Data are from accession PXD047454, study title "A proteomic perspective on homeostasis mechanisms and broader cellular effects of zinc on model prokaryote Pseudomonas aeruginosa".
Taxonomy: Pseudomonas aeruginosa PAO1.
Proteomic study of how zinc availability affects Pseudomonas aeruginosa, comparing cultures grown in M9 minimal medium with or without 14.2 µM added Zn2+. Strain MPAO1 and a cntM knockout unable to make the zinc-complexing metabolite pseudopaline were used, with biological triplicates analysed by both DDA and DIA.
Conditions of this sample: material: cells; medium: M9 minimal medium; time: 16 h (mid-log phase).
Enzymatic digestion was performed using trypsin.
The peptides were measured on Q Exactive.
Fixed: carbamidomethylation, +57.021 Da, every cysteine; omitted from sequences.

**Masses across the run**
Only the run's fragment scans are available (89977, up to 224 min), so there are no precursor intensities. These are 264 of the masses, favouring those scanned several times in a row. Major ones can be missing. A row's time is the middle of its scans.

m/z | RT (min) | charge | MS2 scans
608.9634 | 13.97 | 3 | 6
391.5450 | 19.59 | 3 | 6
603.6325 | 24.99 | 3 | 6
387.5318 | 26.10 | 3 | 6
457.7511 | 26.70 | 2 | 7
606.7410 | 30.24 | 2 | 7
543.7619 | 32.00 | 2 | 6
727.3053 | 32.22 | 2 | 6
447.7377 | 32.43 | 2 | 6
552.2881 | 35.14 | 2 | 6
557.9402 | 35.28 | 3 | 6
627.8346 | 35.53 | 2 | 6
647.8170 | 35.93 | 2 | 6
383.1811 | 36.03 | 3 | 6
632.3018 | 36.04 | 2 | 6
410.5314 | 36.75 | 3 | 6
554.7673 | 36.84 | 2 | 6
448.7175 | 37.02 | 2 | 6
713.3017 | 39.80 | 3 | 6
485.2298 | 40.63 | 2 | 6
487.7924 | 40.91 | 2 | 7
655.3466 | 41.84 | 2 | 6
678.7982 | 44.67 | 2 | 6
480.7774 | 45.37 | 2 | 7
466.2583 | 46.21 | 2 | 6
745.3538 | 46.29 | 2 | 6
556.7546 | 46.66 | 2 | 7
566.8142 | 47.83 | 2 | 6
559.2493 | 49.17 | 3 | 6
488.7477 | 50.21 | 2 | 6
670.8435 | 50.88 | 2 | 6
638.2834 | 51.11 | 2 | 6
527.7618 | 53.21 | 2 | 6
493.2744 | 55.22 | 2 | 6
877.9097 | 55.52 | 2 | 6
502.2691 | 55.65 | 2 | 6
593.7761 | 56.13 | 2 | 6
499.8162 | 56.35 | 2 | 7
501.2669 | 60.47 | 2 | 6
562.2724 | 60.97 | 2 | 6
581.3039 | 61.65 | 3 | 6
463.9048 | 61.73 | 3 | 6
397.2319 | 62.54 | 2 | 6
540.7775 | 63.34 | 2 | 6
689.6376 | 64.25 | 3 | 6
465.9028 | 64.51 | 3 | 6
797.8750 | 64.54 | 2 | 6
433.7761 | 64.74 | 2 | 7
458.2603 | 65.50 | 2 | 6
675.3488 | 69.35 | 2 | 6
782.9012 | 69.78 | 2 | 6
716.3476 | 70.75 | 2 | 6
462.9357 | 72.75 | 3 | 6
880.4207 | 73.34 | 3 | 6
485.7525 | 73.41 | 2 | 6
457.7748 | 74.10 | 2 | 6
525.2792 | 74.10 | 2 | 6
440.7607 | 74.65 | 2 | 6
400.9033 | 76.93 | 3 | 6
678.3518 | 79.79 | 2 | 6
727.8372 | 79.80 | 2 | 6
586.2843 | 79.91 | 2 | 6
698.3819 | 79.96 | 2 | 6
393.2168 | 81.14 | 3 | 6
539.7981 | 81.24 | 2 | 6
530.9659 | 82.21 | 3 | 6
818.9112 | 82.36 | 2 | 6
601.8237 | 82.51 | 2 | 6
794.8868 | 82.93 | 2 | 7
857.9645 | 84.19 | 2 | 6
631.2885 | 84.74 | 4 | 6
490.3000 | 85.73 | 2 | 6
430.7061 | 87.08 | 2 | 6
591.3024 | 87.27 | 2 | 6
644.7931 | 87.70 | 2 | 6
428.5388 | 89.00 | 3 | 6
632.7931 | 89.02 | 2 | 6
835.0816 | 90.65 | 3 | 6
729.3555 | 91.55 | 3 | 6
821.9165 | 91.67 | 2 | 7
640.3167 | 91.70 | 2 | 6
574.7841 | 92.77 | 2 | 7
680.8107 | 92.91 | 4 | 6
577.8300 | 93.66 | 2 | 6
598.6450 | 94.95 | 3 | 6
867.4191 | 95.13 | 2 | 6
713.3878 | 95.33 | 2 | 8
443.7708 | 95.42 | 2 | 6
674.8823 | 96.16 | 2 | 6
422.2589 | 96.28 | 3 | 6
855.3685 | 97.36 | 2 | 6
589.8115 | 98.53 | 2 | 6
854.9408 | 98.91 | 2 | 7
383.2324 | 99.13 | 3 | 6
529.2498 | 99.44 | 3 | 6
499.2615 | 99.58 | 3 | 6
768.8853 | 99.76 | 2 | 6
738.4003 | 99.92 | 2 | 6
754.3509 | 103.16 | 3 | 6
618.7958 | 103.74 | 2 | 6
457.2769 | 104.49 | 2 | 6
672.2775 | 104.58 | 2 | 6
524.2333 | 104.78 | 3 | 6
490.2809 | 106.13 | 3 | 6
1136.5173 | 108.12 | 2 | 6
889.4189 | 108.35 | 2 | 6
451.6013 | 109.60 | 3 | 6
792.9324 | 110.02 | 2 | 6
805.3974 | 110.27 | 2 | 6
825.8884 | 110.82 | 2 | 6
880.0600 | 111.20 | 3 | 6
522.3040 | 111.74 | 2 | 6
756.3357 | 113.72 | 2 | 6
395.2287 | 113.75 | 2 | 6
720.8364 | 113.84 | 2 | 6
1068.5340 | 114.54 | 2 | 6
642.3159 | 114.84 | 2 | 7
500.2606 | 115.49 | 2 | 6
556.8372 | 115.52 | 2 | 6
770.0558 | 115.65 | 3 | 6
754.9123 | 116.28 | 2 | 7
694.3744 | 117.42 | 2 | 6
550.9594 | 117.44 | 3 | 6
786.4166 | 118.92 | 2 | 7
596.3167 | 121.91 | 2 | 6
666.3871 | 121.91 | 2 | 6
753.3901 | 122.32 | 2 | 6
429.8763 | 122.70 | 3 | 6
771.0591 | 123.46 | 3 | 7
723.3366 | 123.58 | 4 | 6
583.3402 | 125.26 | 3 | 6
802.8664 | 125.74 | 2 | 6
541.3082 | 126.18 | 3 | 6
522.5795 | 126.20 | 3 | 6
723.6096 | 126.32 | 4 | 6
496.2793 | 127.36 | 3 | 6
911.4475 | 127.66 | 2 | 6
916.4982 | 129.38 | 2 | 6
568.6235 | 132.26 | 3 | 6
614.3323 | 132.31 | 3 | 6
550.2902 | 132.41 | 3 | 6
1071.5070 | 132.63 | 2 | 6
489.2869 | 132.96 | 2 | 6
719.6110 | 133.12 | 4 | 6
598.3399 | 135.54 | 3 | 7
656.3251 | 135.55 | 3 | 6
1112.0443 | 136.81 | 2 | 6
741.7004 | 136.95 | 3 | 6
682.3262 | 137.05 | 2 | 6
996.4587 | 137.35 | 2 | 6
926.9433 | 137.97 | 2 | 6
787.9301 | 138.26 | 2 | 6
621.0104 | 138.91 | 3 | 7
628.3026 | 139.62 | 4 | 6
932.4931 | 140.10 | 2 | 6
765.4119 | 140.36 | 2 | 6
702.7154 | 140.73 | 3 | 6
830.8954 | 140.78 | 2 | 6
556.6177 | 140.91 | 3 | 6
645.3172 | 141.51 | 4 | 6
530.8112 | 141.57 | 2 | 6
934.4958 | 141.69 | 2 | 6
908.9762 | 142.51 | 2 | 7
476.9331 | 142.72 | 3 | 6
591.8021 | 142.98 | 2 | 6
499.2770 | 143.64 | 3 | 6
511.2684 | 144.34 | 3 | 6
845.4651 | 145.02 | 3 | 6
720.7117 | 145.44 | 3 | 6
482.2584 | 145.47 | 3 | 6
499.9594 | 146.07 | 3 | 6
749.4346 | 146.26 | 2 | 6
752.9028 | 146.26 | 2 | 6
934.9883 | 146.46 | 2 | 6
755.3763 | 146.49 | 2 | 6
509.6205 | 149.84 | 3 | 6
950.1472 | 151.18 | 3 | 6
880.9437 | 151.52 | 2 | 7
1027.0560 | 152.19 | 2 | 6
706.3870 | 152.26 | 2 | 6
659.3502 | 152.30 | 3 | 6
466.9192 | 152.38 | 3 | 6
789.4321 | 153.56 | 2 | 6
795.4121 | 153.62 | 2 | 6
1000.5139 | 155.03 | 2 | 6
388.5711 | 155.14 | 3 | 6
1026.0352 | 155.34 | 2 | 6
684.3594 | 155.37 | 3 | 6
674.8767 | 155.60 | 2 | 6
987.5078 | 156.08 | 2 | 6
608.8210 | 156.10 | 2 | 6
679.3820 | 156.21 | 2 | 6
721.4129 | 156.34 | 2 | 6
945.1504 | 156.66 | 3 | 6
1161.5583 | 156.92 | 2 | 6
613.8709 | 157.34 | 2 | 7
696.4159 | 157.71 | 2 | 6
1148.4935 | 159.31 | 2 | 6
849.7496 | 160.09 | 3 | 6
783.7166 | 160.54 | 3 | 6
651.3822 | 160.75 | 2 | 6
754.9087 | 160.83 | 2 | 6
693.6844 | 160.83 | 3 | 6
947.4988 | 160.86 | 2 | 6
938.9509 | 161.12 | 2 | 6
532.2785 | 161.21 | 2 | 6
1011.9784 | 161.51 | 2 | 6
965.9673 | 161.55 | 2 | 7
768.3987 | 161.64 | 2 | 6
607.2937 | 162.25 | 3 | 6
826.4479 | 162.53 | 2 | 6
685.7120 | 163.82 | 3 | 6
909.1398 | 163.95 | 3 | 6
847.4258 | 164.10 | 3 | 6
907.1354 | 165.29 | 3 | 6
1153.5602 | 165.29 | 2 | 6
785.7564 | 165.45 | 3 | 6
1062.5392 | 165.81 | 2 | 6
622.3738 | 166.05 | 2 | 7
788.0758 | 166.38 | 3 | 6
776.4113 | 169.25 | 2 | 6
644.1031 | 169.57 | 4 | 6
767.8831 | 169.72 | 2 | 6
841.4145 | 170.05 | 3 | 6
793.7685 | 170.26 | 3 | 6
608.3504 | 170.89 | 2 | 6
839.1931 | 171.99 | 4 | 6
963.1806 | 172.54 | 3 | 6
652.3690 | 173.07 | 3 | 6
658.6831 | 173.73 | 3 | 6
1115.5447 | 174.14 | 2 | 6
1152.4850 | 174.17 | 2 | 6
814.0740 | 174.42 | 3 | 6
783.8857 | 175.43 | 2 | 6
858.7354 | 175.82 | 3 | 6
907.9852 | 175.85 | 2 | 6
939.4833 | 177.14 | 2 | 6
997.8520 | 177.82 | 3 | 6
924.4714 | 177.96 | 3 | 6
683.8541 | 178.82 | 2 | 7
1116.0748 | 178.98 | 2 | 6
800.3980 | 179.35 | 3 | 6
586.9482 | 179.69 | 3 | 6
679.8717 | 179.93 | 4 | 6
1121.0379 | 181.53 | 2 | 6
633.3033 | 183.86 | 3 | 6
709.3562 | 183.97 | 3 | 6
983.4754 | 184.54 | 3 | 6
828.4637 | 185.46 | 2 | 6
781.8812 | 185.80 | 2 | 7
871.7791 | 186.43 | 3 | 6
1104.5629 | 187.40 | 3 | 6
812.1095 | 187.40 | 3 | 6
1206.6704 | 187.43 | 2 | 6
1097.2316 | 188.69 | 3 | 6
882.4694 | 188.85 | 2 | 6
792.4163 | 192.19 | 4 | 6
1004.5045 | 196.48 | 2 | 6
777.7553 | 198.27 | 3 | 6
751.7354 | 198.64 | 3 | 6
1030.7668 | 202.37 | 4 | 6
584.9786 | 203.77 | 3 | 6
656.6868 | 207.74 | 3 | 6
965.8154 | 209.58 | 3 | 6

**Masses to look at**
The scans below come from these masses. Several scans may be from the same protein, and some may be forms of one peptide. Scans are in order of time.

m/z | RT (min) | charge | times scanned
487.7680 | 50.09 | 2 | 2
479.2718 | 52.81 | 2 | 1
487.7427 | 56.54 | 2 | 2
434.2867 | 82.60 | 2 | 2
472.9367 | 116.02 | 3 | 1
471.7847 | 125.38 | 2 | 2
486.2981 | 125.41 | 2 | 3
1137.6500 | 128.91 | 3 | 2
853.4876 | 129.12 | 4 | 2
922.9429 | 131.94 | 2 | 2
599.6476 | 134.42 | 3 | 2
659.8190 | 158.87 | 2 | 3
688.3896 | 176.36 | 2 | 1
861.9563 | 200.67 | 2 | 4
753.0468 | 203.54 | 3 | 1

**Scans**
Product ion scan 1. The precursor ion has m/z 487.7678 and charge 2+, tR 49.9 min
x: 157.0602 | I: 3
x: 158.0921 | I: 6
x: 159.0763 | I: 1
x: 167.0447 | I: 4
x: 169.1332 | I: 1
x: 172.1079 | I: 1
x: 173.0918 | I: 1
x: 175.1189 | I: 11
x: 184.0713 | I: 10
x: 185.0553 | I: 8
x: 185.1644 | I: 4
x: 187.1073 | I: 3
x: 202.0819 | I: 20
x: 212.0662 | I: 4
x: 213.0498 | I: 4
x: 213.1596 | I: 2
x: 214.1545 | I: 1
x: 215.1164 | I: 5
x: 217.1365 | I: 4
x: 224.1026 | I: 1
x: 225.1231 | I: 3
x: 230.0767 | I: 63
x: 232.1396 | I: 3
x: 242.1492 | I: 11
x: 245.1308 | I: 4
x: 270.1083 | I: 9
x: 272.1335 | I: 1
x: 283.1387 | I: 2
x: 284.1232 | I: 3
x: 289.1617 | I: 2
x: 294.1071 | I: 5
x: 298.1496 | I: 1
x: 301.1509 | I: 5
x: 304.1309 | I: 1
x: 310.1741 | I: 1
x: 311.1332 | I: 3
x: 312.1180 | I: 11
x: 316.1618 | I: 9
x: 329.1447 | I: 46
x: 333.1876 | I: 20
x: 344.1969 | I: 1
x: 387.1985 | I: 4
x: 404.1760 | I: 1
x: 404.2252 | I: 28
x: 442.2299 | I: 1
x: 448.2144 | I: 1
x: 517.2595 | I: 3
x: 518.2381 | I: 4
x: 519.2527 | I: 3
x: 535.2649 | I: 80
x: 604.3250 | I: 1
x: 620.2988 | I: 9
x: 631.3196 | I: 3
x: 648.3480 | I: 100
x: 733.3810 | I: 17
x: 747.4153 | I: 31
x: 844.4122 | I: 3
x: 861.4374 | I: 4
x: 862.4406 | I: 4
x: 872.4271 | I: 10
Peptide call: IQLTADGTR, 0.99
Interpreted peaks:
158.0921	y1-NH3+
175.1189	y1+
214.1545	a2+
225.1231	b2-NH3+
242.1492	b2+
316.1618	y3-NH3+
333.1876	y3+
448.2144	y4+
519.2527	y5+
620.2988	y6+
733.3810	y7+
844.4122	y8-NH3+
861.4374	y8+
Probably co-isolated: NDVIMATGR (2+, m/z 488.75): b2+ 230.0767, y2+ 232.1396, b3+ 329.1447, y4+ 404.2252, b4+ 442.2299, y5+ 535.2649, y6+ 648.3480, y7+ 747.4153, y8+ 862.4406

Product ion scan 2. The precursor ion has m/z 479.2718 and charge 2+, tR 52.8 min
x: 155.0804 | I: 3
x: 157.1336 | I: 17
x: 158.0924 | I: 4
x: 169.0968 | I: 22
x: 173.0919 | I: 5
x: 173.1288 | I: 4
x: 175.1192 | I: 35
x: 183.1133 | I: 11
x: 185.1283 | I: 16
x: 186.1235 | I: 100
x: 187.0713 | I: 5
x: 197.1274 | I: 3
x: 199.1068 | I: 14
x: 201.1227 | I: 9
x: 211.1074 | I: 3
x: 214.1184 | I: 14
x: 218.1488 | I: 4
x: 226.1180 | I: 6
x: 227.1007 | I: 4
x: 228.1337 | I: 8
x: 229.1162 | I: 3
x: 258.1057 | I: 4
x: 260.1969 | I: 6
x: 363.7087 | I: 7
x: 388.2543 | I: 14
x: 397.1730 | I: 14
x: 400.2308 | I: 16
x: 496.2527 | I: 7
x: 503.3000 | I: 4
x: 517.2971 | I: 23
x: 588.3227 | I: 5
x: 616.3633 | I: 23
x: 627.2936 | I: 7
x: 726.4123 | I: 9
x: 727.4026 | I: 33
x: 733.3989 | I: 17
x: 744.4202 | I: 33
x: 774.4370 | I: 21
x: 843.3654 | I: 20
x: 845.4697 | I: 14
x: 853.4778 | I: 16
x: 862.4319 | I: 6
Peptide call: NVQVEGALK, 0.99
Interpreted peaks:
157.1336	internal AL-CO
185.1283	internal AL
186.1235	a2+
187.0713	internal EG
201.1227	internal VE-CO
211.1074	internal VE-H2O
214.1184	b2+
228.1337	internal VQ
229.1162	internal VE
258.1057	internal EGA
260.1969	y2+
363.7087	y7-H2O++
388.2543	y4+
517.2971	y5+
616.3633	y6+
726.4123	y7-H2O+
727.4026	y7-NH3+
744.4202	y7+

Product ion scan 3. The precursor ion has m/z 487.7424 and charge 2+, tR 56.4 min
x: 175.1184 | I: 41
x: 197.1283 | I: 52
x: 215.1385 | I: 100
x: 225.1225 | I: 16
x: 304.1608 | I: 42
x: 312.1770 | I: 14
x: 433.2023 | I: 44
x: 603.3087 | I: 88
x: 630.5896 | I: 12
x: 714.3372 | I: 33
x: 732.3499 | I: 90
Peptide call: EIEGLEER, 0.99
Interpreted peaks:
175.1184	y1+
215.1385	a2+
225.1225	b2-H2O+
304.1608	y2+
433.2023	y3+
603.3087	y5+
714.3372	y6-H2O+
732.3499	y6+

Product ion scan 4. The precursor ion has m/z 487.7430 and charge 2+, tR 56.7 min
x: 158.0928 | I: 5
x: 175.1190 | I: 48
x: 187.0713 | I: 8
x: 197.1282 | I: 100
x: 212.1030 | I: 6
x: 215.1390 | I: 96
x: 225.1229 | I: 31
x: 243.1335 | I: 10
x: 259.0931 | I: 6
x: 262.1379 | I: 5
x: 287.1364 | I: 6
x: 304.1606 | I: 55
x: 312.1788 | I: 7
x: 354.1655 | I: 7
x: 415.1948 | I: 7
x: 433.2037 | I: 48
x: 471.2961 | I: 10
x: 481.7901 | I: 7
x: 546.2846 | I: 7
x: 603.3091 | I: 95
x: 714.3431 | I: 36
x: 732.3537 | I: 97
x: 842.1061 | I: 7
The same precursor as scan 3 and at about the same time. Recurring here: that scan's y1+, y2+, y3+, y5+ and y6+.
Peptide call: EIEGLEER, 0.99
Interpreted peaks:
158.0928	y1-NH3+
175.1190	y1+
187.0713	internal EG
215.1390	a2+
225.1229	b2-H2O+
243.1335	b2+
259.0931	internal EE
287.1364	y2-NH3+
304.1606	y2+
354.1655	b3-H2O+
415.1948	y3-H2O+
433.2037	y3+
546.2846	y4+
603.3091	y5+
714.3431	y6-H2O+
732.3537	y6+

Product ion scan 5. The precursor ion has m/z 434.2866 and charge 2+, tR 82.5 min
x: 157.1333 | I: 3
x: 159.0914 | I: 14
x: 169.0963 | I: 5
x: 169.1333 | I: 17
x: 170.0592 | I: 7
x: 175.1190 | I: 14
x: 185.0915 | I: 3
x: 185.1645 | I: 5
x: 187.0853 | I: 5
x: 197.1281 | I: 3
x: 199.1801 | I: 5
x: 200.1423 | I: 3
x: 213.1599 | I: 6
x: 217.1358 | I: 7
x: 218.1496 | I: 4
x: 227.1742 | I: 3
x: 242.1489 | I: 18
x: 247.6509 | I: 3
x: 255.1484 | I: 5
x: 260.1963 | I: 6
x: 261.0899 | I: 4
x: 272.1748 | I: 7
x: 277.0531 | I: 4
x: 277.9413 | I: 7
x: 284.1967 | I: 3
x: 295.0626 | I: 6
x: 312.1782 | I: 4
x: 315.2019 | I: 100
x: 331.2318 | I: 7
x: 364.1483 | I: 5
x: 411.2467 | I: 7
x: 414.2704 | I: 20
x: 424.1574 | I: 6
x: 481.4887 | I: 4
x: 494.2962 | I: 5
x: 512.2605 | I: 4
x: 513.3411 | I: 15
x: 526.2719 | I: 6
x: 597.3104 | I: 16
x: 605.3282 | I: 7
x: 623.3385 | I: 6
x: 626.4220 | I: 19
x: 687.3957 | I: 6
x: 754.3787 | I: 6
Peptide call: AGILVVPAK, 0.99
Interpreted peaks:
169.0963	internal PA
169.1333	internal VP-CO
185.1645	internal LV-CO
197.1281	internal VP
199.1801	internal IL-CO
213.1599	internal LV
218.1496	y2+
227.1742	internal IL
242.1489	b3+
284.1967	internal GIL
315.2019	y3+
414.2704	y4+
513.3411	y5+
626.4220	y6+

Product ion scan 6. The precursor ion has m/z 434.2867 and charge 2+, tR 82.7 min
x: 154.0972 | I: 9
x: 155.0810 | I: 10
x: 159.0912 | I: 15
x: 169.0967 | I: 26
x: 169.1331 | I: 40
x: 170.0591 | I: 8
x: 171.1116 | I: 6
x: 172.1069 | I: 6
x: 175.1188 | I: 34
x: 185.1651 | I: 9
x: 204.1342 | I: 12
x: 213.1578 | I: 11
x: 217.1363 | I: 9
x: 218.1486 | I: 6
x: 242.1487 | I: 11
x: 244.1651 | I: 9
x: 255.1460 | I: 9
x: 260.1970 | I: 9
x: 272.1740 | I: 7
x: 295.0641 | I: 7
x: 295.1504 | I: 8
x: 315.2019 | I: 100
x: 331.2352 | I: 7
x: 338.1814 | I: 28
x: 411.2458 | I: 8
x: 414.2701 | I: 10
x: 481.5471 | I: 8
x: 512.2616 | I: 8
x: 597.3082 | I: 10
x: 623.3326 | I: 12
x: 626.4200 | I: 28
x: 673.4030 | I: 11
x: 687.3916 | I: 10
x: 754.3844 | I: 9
Same precursor as scan 5 and at about the same time. Shared peaks include that scan's b3+, y2+, y3+, y4+ and y6+.
Peptide call: AGILVVPAK, 0.98
Interpreted peaks:
218.1486	y2+
242.1487	b3+
315.2019	y3+
414.2701	y4+
626.4200	y6+

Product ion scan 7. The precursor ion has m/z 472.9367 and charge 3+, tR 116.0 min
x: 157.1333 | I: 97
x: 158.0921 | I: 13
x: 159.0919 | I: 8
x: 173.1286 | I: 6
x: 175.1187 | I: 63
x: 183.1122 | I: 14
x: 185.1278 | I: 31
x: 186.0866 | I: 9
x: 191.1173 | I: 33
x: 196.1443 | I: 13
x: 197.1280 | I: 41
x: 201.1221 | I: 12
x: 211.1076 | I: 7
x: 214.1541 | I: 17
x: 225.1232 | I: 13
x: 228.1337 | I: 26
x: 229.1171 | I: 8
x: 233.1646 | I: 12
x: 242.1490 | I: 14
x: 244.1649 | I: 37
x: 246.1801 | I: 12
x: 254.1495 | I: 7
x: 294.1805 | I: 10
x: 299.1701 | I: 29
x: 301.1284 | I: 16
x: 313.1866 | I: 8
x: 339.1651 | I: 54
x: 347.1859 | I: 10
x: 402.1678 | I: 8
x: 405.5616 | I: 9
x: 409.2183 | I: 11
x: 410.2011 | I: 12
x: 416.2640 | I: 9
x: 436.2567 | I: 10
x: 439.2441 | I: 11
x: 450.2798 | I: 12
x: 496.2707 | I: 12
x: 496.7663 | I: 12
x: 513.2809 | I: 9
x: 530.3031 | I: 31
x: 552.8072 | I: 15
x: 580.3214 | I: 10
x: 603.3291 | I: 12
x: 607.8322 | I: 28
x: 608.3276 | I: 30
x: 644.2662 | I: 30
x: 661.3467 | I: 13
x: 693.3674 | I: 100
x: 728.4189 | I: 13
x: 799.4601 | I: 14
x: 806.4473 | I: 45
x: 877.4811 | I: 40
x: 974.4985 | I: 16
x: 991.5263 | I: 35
Peptide call: ALQLNAINEFKR, 0.99
Interpreted peaks:
157.1333	a2+
158.0921	y1-NH3+
175.1187	y1+
185.1278	b2+
186.0866	internal NA
214.1541	internal LQ-CO
228.1337	internal LN
242.1490	internal LQ
299.1701	internal LNA
313.1866	b3+
347.1859	y5++
439.2441	y7++
450.2798	y3+
496.2707	y8++
552.8072	y9++
607.8322	y10-H2O++
608.3276	y10-NH3++
693.3674	y5+
806.4473	y6+
877.4811	y7+
974.4985	y8-NH3+
991.5263	y8+

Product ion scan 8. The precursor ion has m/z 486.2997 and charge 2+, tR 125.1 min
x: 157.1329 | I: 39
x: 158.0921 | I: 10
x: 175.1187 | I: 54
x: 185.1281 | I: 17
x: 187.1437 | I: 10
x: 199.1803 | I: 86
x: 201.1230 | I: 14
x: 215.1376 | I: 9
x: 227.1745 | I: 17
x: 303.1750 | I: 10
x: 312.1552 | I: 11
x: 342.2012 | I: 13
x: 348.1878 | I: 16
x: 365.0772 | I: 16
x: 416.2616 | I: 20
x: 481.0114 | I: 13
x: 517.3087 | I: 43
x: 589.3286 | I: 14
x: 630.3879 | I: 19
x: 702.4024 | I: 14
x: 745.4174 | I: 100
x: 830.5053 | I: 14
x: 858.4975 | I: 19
Peptide call: LLDLTLAGR, 0.99
Interpreted peaks:
157.1329	internal LA-CO
158.0921	y1-NH3+
175.1187	y1+
185.1281	internal LA
187.1437	internal LT-CO
199.1803	a2+
215.1376	internal LT
227.1745	b2+
303.1750	y3+
342.2012	b3+
416.2616	y4+
517.3087	y5+
630.3879	y6+
745.4174	y7+
858.4975	y8+

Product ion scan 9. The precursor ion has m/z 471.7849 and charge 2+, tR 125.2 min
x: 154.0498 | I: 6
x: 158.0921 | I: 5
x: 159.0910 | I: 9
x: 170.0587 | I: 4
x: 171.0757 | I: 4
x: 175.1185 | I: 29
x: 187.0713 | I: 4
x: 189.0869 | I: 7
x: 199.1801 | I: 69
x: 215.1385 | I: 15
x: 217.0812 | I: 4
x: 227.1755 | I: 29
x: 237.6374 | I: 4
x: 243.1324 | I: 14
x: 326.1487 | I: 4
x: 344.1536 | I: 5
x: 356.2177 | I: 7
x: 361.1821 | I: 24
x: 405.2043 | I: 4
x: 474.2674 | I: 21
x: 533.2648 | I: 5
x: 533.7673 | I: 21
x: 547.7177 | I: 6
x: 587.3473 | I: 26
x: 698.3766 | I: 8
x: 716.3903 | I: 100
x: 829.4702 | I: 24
Peptide call: LLELLGER, 0.98
Interpreted peaks:
158.0921	y1-NH3+
175.1185	y1+
187.0713	internal GE
199.1801	a2+
215.1385	internal LE-CO
227.1755	b2+
237.6374	y4++
243.1324	internal LE
344.1536	y3-NH3+
356.2177	b3+
361.1821	y3+
474.2674	y4+
587.3473	y5+
698.3766	y6-H2O+
716.3903	y6+
829.4702	y7+

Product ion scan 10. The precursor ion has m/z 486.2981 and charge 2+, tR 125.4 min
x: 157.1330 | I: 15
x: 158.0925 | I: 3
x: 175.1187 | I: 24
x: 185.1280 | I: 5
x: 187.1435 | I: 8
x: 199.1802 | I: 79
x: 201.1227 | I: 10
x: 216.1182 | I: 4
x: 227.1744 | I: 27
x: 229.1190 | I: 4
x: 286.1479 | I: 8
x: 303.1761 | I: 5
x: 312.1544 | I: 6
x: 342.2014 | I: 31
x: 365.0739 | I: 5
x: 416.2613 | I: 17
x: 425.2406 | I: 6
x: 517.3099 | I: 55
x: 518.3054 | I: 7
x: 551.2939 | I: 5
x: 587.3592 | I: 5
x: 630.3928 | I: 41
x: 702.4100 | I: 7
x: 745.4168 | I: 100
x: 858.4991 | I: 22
The same precursor as scan 8 and at about the same time. Recurring here: scan 8's b3+, y1+, y3+, y4+, y5+, y6+, y7+ and y8+.
Peptide call: LLDLTLAGR, 0.99
Interpreted peaks:
157.1330	internal LA-CO
158.0925	y1-NH3+
175.1187	y1+
185.1280	internal LA
199.1802	a2+
201.1227	internal LD-CO
227.1744	b2+
229.1190	internal LD
286.1479	y3-NH3+
303.1761	y3+
342.2014	b3+
416.2613	y4+
517.3099	y5+
630.3928	y6+
745.4168	y7+
858.4991	y8+

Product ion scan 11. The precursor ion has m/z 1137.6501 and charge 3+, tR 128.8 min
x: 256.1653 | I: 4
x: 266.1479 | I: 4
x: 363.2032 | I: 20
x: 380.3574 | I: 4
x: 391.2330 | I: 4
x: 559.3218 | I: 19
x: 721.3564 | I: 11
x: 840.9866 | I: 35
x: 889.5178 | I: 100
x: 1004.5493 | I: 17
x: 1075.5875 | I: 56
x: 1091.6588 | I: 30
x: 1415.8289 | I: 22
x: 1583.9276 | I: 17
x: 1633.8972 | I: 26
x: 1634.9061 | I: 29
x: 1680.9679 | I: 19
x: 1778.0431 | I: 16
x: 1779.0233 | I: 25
Peptide call: AAIVPSQTHVAPPPPVAPPPAPVQPVSAAPVVVPR, 0.90
Interpreted peaks:
256.1653	b3+
266.1479	internal APP
363.2032	internal APPP
391.2330	internal PPPV
559.3218	internal PPPPVA
840.9866	y17++
889.5178	y18++
1004.5493	b10+
1075.5875	b11+
1091.6588	y11+
1415.8289	y14+
1583.9276	y16+
1633.8972	b17+
1634.9061	y33++
1680.9679	y17+
1778.0431	y18+

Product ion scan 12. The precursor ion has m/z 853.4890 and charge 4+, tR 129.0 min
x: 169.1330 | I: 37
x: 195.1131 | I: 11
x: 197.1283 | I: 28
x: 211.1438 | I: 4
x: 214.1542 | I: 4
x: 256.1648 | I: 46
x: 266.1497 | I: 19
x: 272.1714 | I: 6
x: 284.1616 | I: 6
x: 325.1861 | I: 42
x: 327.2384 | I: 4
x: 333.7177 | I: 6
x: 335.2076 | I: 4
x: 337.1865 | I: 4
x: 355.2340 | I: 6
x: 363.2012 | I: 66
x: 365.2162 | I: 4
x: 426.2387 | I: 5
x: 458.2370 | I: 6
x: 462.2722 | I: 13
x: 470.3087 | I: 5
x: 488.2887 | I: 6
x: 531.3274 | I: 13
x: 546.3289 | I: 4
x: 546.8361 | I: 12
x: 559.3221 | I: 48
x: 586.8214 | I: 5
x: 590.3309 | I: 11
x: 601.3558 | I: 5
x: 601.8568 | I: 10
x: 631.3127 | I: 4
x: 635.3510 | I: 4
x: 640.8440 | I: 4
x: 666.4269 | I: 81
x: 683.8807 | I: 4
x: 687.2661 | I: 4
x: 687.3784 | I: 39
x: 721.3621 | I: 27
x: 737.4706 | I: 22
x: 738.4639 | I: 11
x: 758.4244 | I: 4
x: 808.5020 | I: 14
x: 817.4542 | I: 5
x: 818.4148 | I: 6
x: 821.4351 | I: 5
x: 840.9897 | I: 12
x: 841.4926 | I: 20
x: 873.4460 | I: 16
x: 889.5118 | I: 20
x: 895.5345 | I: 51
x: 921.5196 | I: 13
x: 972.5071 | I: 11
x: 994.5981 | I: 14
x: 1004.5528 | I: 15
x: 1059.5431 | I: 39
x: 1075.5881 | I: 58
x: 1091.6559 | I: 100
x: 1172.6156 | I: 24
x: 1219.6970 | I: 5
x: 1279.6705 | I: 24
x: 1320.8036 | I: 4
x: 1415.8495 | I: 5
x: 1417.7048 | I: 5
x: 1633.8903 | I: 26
The same neutral mass as scan 11, in a different charge state and at about the same time. Recurring here: that scan's b3+, b10+, b11+, b17+, y11+, y14+, y17++ and y18++.
Peptide call: AAIVPSQTHVAPPPPVAPPPAPVQPVSAAPVVVPR, 0.99
Interpreted peaks:
169.1330	internal VP-CO
195.1131	internal PP
197.1283	internal VP
256.1648	b3+
266.1497	internal APP
272.1714	y2+
284.1616	internal VPS
325.1861	internal PVQ
327.2384	a4+
333.7177	y6++
355.2340	b4+
363.2012	internal APPP
365.2162	internal VAPP
462.2722	internal PPPVA
470.3087	y4+
488.2887	internal PPPPV
546.3289	y11++
559.3221	internal PPPPVA
586.8214	b12++
590.3309	internal PPAPVQ
601.3558	y12-H2O++
601.8568	y12-NH3++
635.3510	b13++
666.4269	y6+
683.8807	b14++
737.4706	y7+
808.5020	y8+
817.4542	b17++
840.9897	y17++
841.4926	y17++ isotope
889.5118	y18++
895.5345	y9+
994.5981	y10+
1004.5528	b10+
1075.5881	b11+
1091.6559	y11+
1219.6970	y12+
1415.8495	y14+
1633.8903	b17+
Probably co-isolated: FSDGEISVEINENVR (2+, m/z 854.41): y5+ 631.3127, y7+ 873.4460, y8+ 972.5071, y9+ 1059.5431

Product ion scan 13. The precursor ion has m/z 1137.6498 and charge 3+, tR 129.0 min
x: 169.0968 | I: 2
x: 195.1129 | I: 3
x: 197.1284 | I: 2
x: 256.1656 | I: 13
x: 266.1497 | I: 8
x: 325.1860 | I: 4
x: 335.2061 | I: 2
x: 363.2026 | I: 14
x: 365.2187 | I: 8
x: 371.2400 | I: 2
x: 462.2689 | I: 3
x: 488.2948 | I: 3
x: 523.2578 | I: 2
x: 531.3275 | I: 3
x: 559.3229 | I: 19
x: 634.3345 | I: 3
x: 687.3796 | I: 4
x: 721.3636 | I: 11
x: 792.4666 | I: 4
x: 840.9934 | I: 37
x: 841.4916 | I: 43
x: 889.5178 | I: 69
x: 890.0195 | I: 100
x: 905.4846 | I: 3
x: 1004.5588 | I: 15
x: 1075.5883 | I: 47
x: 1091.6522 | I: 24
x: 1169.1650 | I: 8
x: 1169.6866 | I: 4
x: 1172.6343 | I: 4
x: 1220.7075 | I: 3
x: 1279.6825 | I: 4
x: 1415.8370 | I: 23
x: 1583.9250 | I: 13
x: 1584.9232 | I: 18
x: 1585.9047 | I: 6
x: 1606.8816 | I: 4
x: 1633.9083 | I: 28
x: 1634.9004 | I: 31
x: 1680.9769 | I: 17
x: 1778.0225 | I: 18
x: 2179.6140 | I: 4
Same neutral mass as scan 12, at another charge and at about the same time. The peaks in common include that scan's b3+, b10+, b11+, b17+, y11+, y14+, y17++ and y18++.
Peptide call: AAIVPSQTHVAPPPPVAPPPAPVQPVSAAPVVVPR, 0.90
Interpreted peaks:
169.0968	internal AP
195.1129	internal PP
197.1284	internal VP
256.1656	b3+
266.1497	internal APP
325.1860	internal PVQ
363.2026	internal APPP
365.2187	internal VAPP
371.2400	y3+
462.2689	internal PPPVA
559.3229	internal PPPPVA
792.4666	y16++
840.9934	y17++
841.4916	y17++ isotope
889.5178	y18++
890.0195	y18++ isotope
905.4846	b9+
1004.5588	b10+
1075.5883	b11+
1091.6522	y11+
1172.6343	b12+
1415.8370	y14+
1583.9250	y16+
1584.9232	y16+ isotope
1633.9083	b17+
1634.9004	b17+ isotope
1680.9769	y17+
1778.0225	y18+

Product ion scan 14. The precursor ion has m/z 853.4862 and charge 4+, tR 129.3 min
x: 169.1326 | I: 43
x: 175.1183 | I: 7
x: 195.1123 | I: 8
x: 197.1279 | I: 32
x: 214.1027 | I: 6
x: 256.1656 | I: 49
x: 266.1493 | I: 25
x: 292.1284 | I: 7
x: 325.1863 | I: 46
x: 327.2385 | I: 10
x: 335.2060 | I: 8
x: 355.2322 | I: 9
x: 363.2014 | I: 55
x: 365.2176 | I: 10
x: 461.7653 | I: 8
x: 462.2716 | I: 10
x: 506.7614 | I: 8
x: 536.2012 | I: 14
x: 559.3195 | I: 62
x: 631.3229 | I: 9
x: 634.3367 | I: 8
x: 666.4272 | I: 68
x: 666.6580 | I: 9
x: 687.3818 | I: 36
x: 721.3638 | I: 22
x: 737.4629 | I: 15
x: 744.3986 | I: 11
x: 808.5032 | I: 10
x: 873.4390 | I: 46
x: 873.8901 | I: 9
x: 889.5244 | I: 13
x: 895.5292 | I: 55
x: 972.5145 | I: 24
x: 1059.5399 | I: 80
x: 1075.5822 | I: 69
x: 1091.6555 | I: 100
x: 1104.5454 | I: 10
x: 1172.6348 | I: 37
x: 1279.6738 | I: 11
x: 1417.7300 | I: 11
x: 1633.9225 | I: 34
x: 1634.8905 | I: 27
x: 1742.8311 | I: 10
Same precursor as scan 12 and at about the same time. Recurring here: that scan's b11+, b17+, y6+, y7+, y8+, y9+, y11+ and y18++.
Peptide call: AAIVPSQTHVAPPPPVAPPPAPVQPVSAAPVVVPR, 0.90
Interpreted peaks:
169.1326	internal VP-CO
175.1183	y1+
195.1123	internal PP
197.1279	internal VP
256.1656	b3+
266.1493	internal APP
325.1863	internal PVQ
327.2385	a4+
355.2322	b4+
363.2014	internal APPP
365.2176	internal VAPP
462.2716	internal PPPVA
559.3195	internal PPPPVA
666.4272	y6+
737.4629	y7+
808.5032	y8+
889.5244	y18++
895.5292	y9+
1075.5822	b11+
1091.6555	y11+
1172.6348	b12+
1633.9225	b17+

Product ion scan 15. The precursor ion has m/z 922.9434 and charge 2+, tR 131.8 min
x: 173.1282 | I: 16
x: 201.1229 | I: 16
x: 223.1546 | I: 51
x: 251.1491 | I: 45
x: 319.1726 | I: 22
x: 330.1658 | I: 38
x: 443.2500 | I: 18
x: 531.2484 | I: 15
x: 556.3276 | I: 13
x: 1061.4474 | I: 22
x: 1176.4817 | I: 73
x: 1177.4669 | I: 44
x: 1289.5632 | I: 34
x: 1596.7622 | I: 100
Peptide call: SLELLIDGSEEQPDGSR, 0.99
Interpreted peaks:
173.1282	a2+
201.1229	b2+
319.1726	y3+
330.1658	b3+
443.2500	b4+
531.2484	y5+
556.3276	b5+
1061.4474	y10+
1176.4817	y11+
1289.5632	y12+

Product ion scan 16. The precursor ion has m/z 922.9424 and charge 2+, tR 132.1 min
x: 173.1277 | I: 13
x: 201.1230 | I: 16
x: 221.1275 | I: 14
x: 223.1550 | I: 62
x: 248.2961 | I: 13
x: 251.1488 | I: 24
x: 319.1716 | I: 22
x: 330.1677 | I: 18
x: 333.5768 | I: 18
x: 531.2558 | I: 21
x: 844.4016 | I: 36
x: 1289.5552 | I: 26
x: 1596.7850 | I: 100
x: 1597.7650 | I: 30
The same precursor as scan 15 and at about the same time. The peaks in common include scan 15's b2+, b3+, y3+, y5+ and y12+.
Peptide call: SLELLIDGSEEQPDGSR, 0.90
Interpreted peaks:
173.1277	a2+
201.1230	b2+
319.1716	y3+
330.1677	b3+
531.2558	y5+
1289.5552	y12+

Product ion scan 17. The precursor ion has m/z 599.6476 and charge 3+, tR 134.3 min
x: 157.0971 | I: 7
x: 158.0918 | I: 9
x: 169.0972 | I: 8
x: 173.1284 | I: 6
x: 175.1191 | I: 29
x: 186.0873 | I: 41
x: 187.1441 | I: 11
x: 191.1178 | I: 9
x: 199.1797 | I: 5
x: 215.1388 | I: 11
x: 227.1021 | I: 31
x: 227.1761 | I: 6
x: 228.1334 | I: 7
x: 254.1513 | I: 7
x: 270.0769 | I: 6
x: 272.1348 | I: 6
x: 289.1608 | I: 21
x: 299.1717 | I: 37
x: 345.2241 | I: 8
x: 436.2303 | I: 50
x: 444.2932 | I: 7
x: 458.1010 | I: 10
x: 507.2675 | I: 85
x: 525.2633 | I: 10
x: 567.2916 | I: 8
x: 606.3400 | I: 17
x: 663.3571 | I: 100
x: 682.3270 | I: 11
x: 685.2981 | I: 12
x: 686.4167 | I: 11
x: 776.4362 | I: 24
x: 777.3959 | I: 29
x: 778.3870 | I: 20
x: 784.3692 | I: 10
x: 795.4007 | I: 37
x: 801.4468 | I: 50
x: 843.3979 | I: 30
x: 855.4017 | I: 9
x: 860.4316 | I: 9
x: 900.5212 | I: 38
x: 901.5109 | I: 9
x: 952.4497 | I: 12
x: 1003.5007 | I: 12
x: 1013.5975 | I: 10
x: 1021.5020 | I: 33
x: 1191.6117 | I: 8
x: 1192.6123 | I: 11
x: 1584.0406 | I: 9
Peptide call: ELTNHSLPEIGVAFGGR, 0.99
Interpreted peaks:
157.0971	internal GV
158.0918	y1-NH3+
175.1191	y1+
215.1388	a2+
227.1021	internal PE
228.1334	internal GVA
272.1348	y3-NH3+
289.1608	y3+
436.2303	y4+
507.2675	y5+
606.3400	y6+
663.3571	y7+
682.3270	b6+
776.4362	y8+
777.3959	b7-H2O+
778.3870	b7-NH3+
795.4007	b7+
1003.5007	b9-H2O+
1021.5020	b9+
1191.6117	b11+
1192.6123	b11+ isotope

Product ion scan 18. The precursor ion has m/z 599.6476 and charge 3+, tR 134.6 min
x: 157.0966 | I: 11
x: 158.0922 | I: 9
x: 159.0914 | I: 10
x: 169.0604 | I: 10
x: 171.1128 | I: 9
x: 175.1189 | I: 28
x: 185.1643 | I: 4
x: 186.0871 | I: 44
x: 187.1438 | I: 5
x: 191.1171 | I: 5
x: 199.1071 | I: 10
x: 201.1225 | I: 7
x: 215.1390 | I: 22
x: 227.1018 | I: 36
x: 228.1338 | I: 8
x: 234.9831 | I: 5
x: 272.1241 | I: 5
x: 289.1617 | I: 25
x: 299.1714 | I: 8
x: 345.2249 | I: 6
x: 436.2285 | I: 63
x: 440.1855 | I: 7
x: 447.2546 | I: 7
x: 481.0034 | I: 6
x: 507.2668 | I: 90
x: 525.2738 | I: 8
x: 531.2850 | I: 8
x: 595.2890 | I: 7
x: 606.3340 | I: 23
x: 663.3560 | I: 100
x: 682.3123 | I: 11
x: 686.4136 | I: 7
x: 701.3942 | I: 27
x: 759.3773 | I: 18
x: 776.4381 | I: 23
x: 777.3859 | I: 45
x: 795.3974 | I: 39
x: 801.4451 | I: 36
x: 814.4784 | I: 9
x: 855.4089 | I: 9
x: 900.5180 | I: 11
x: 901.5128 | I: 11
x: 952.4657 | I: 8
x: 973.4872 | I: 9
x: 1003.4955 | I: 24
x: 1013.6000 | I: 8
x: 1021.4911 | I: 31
The same precursor as scan 17 and at about the same time. The peaks in common include that scan's b9+, y1+, y3+, y4+, y5+, y6+, y7+ and y8+.
Peptide call: ELTNHSLPEIGVAFGGR, 0.99
Interpreted peaks:
157.0966	internal GV
158.0922	y1-NH3+
171.1128	internal IG
175.1189	y1+
199.1071	internal PE-CO
201.1225	internal SL
215.1390	a2+
227.1018	internal PE
228.1338	internal GVA
289.1617	y3+
436.2285	y4+
440.1855	internal TNHS
507.2668	y5+
606.3340	y6+
663.3560	y7+
682.3123	b6+
776.4381	y8+
777.3859	b7-H2O+
795.3974	b7+
1021.4911	b9+

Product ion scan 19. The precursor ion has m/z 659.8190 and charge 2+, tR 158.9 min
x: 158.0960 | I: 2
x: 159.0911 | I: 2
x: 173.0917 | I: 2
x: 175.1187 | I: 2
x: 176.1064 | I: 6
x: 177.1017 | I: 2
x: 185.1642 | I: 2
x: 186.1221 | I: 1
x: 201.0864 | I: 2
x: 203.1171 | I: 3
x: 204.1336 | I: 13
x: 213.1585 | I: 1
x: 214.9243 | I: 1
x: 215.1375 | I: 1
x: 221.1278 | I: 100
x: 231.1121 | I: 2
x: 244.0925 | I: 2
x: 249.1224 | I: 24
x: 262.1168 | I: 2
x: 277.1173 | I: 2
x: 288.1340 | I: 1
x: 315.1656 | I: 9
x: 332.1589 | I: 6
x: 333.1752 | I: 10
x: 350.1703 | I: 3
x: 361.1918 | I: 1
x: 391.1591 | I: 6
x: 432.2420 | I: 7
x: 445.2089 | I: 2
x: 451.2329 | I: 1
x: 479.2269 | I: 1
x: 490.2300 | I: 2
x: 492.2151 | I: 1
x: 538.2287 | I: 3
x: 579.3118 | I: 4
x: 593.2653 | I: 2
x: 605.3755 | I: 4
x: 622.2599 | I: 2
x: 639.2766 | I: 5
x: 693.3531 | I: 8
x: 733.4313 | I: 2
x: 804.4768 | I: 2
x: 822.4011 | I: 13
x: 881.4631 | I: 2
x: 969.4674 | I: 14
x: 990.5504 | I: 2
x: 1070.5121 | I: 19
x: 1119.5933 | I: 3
Peptide call: TFTFENFVEGK, 0.99
Interpreted peaks:
186.1221	y2-H2O+
204.1336	y2+
221.1278	a2+
231.1121	b2-H2O+
244.0925	internal EN
249.1224	b2+
262.1168	internal NF
277.1173	internal FE
315.1656	y3-H2O+
332.1589	b3-H2O+
333.1752	y3+
350.1703	b3+
391.1591	internal FEN
432.2420	y4+
479.2269	b4-H2O+
490.2300	internal ENFV
538.2287	internal FENF
579.3118	y5+
693.3531	y6+
822.4011	y7+
969.4674	y8+
1070.5121	y9+
Probably co-isolated: AEEWAQGFLLR (2+, m/z 660.34): y1+ 175.1187, b2+ 201.0864, y5+ 605.3755, y6+ 733.4313, y8+ 990.5504, y9+ 1119.5933

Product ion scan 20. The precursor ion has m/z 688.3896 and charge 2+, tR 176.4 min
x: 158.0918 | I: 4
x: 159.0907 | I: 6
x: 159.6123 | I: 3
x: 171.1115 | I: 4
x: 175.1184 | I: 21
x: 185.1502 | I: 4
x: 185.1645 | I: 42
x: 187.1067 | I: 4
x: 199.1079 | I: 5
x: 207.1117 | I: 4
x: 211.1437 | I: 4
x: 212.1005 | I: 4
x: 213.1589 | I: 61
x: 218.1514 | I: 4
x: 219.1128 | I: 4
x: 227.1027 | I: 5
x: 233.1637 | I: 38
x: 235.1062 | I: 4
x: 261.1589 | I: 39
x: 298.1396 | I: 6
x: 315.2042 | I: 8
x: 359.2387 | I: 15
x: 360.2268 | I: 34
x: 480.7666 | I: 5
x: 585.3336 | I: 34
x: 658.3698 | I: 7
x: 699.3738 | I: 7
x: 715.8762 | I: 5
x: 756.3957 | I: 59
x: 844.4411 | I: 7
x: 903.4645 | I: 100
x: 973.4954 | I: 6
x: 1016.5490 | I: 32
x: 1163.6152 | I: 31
Peptide call: VLFLFGNPEAIR, 0.99
Interpreted peaks:
158.0918	y1-NH3+
175.1184	y1+
185.1645	a2+
199.1079	internal PE-CO
212.1005	internal NP
213.1589	b2+
227.1027	internal PE
233.1637	internal LF-CO
261.1589	internal LF
298.1396	internal PEA
359.2387	y3+
360.2268	b3+
585.3336	y5+
699.3738	y6+
756.3957	y7+
903.4645	y8+
1016.5490	y9+
1163.6152	y10+

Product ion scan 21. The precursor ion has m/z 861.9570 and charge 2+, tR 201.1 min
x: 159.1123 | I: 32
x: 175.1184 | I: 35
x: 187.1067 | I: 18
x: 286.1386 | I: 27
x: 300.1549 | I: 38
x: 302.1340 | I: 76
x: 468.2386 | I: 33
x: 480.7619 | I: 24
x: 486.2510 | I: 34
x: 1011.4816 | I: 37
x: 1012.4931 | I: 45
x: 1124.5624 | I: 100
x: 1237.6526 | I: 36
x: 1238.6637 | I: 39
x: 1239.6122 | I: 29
Peptide call: SVDALLIDDIQFFAR, 0.90
Interpreted peaks:
159.1123	a2+
175.1184	y1+
187.1067	b2+
286.1386	internal VDA
300.1549	internal DAL
302.1340	b3+
468.2386	b5-H2O+
486.2510	b5+
1011.4816	y8+
1012.4931	y8+ isotope
1124.5624	y9+
1237.6526	y10+
1238.6637	y10+ isotope

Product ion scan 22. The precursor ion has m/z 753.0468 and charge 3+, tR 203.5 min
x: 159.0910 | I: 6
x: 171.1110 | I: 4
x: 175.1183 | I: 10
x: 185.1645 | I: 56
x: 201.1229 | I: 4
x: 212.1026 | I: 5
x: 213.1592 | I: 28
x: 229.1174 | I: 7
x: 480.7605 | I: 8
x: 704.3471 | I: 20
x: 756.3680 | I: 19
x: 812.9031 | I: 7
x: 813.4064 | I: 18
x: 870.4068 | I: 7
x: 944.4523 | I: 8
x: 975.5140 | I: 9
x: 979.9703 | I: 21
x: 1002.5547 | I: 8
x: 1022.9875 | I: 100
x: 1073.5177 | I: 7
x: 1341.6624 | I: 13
Peptide call: none found

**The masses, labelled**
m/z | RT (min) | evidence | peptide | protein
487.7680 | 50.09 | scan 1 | IQLTADGTR | astE
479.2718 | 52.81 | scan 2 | NVQVEGALK | dnaA
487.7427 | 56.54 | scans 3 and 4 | EIEGLEER | dnaA
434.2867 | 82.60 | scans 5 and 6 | AGILVVPAK | astE
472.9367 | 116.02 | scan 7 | ALQLNAINEFKR | dnaA
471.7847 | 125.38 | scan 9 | LLELLGER | dnaA
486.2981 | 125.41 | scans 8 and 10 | LLDLTLAGR | astE
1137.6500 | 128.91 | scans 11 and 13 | AAIVPSQTHVAPPPPVAPPPAPVQPVSAAPVVVPR | dnaA
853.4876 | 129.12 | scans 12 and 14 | AAIVPSQTHVAPPPPVAPPPAPVQPVSAAPVVVPR | dnaA
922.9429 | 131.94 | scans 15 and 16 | SLELLIDGSEEQPDGSR | astE
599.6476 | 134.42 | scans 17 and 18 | ELTNHSLPEIGVAFGGR | dnaA
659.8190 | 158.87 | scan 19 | TFTFENFVEGK | dnaA
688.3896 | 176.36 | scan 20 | VLFLFGNPEAIR | astE
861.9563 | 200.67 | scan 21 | SVDALLIDDIQFFAR | dnaA
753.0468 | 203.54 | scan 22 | not assigned | -

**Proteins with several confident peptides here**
- Scans 1, 5, 6, 8, 10, 15, 16 and 20: 5 peptides of Succinylglutamate desuccinylase (astE, O50177). These scans cover residues 7-15, 21-29, 87-98, 236-252 and 323-331 of its 332 residues.
- Scans 2, 3, 4, 7, 9, 11, 12, 13, 14, 17, 18, 19 and 21: 8 peptides of Chromosomal replication initiator protein DnaA (dnaA, Q9I7C5). These scans cover residues 59-66, 88-122, 166-174, 182-192, 260-271, 275-289, 321-328 and 463-479 of its 514 residues.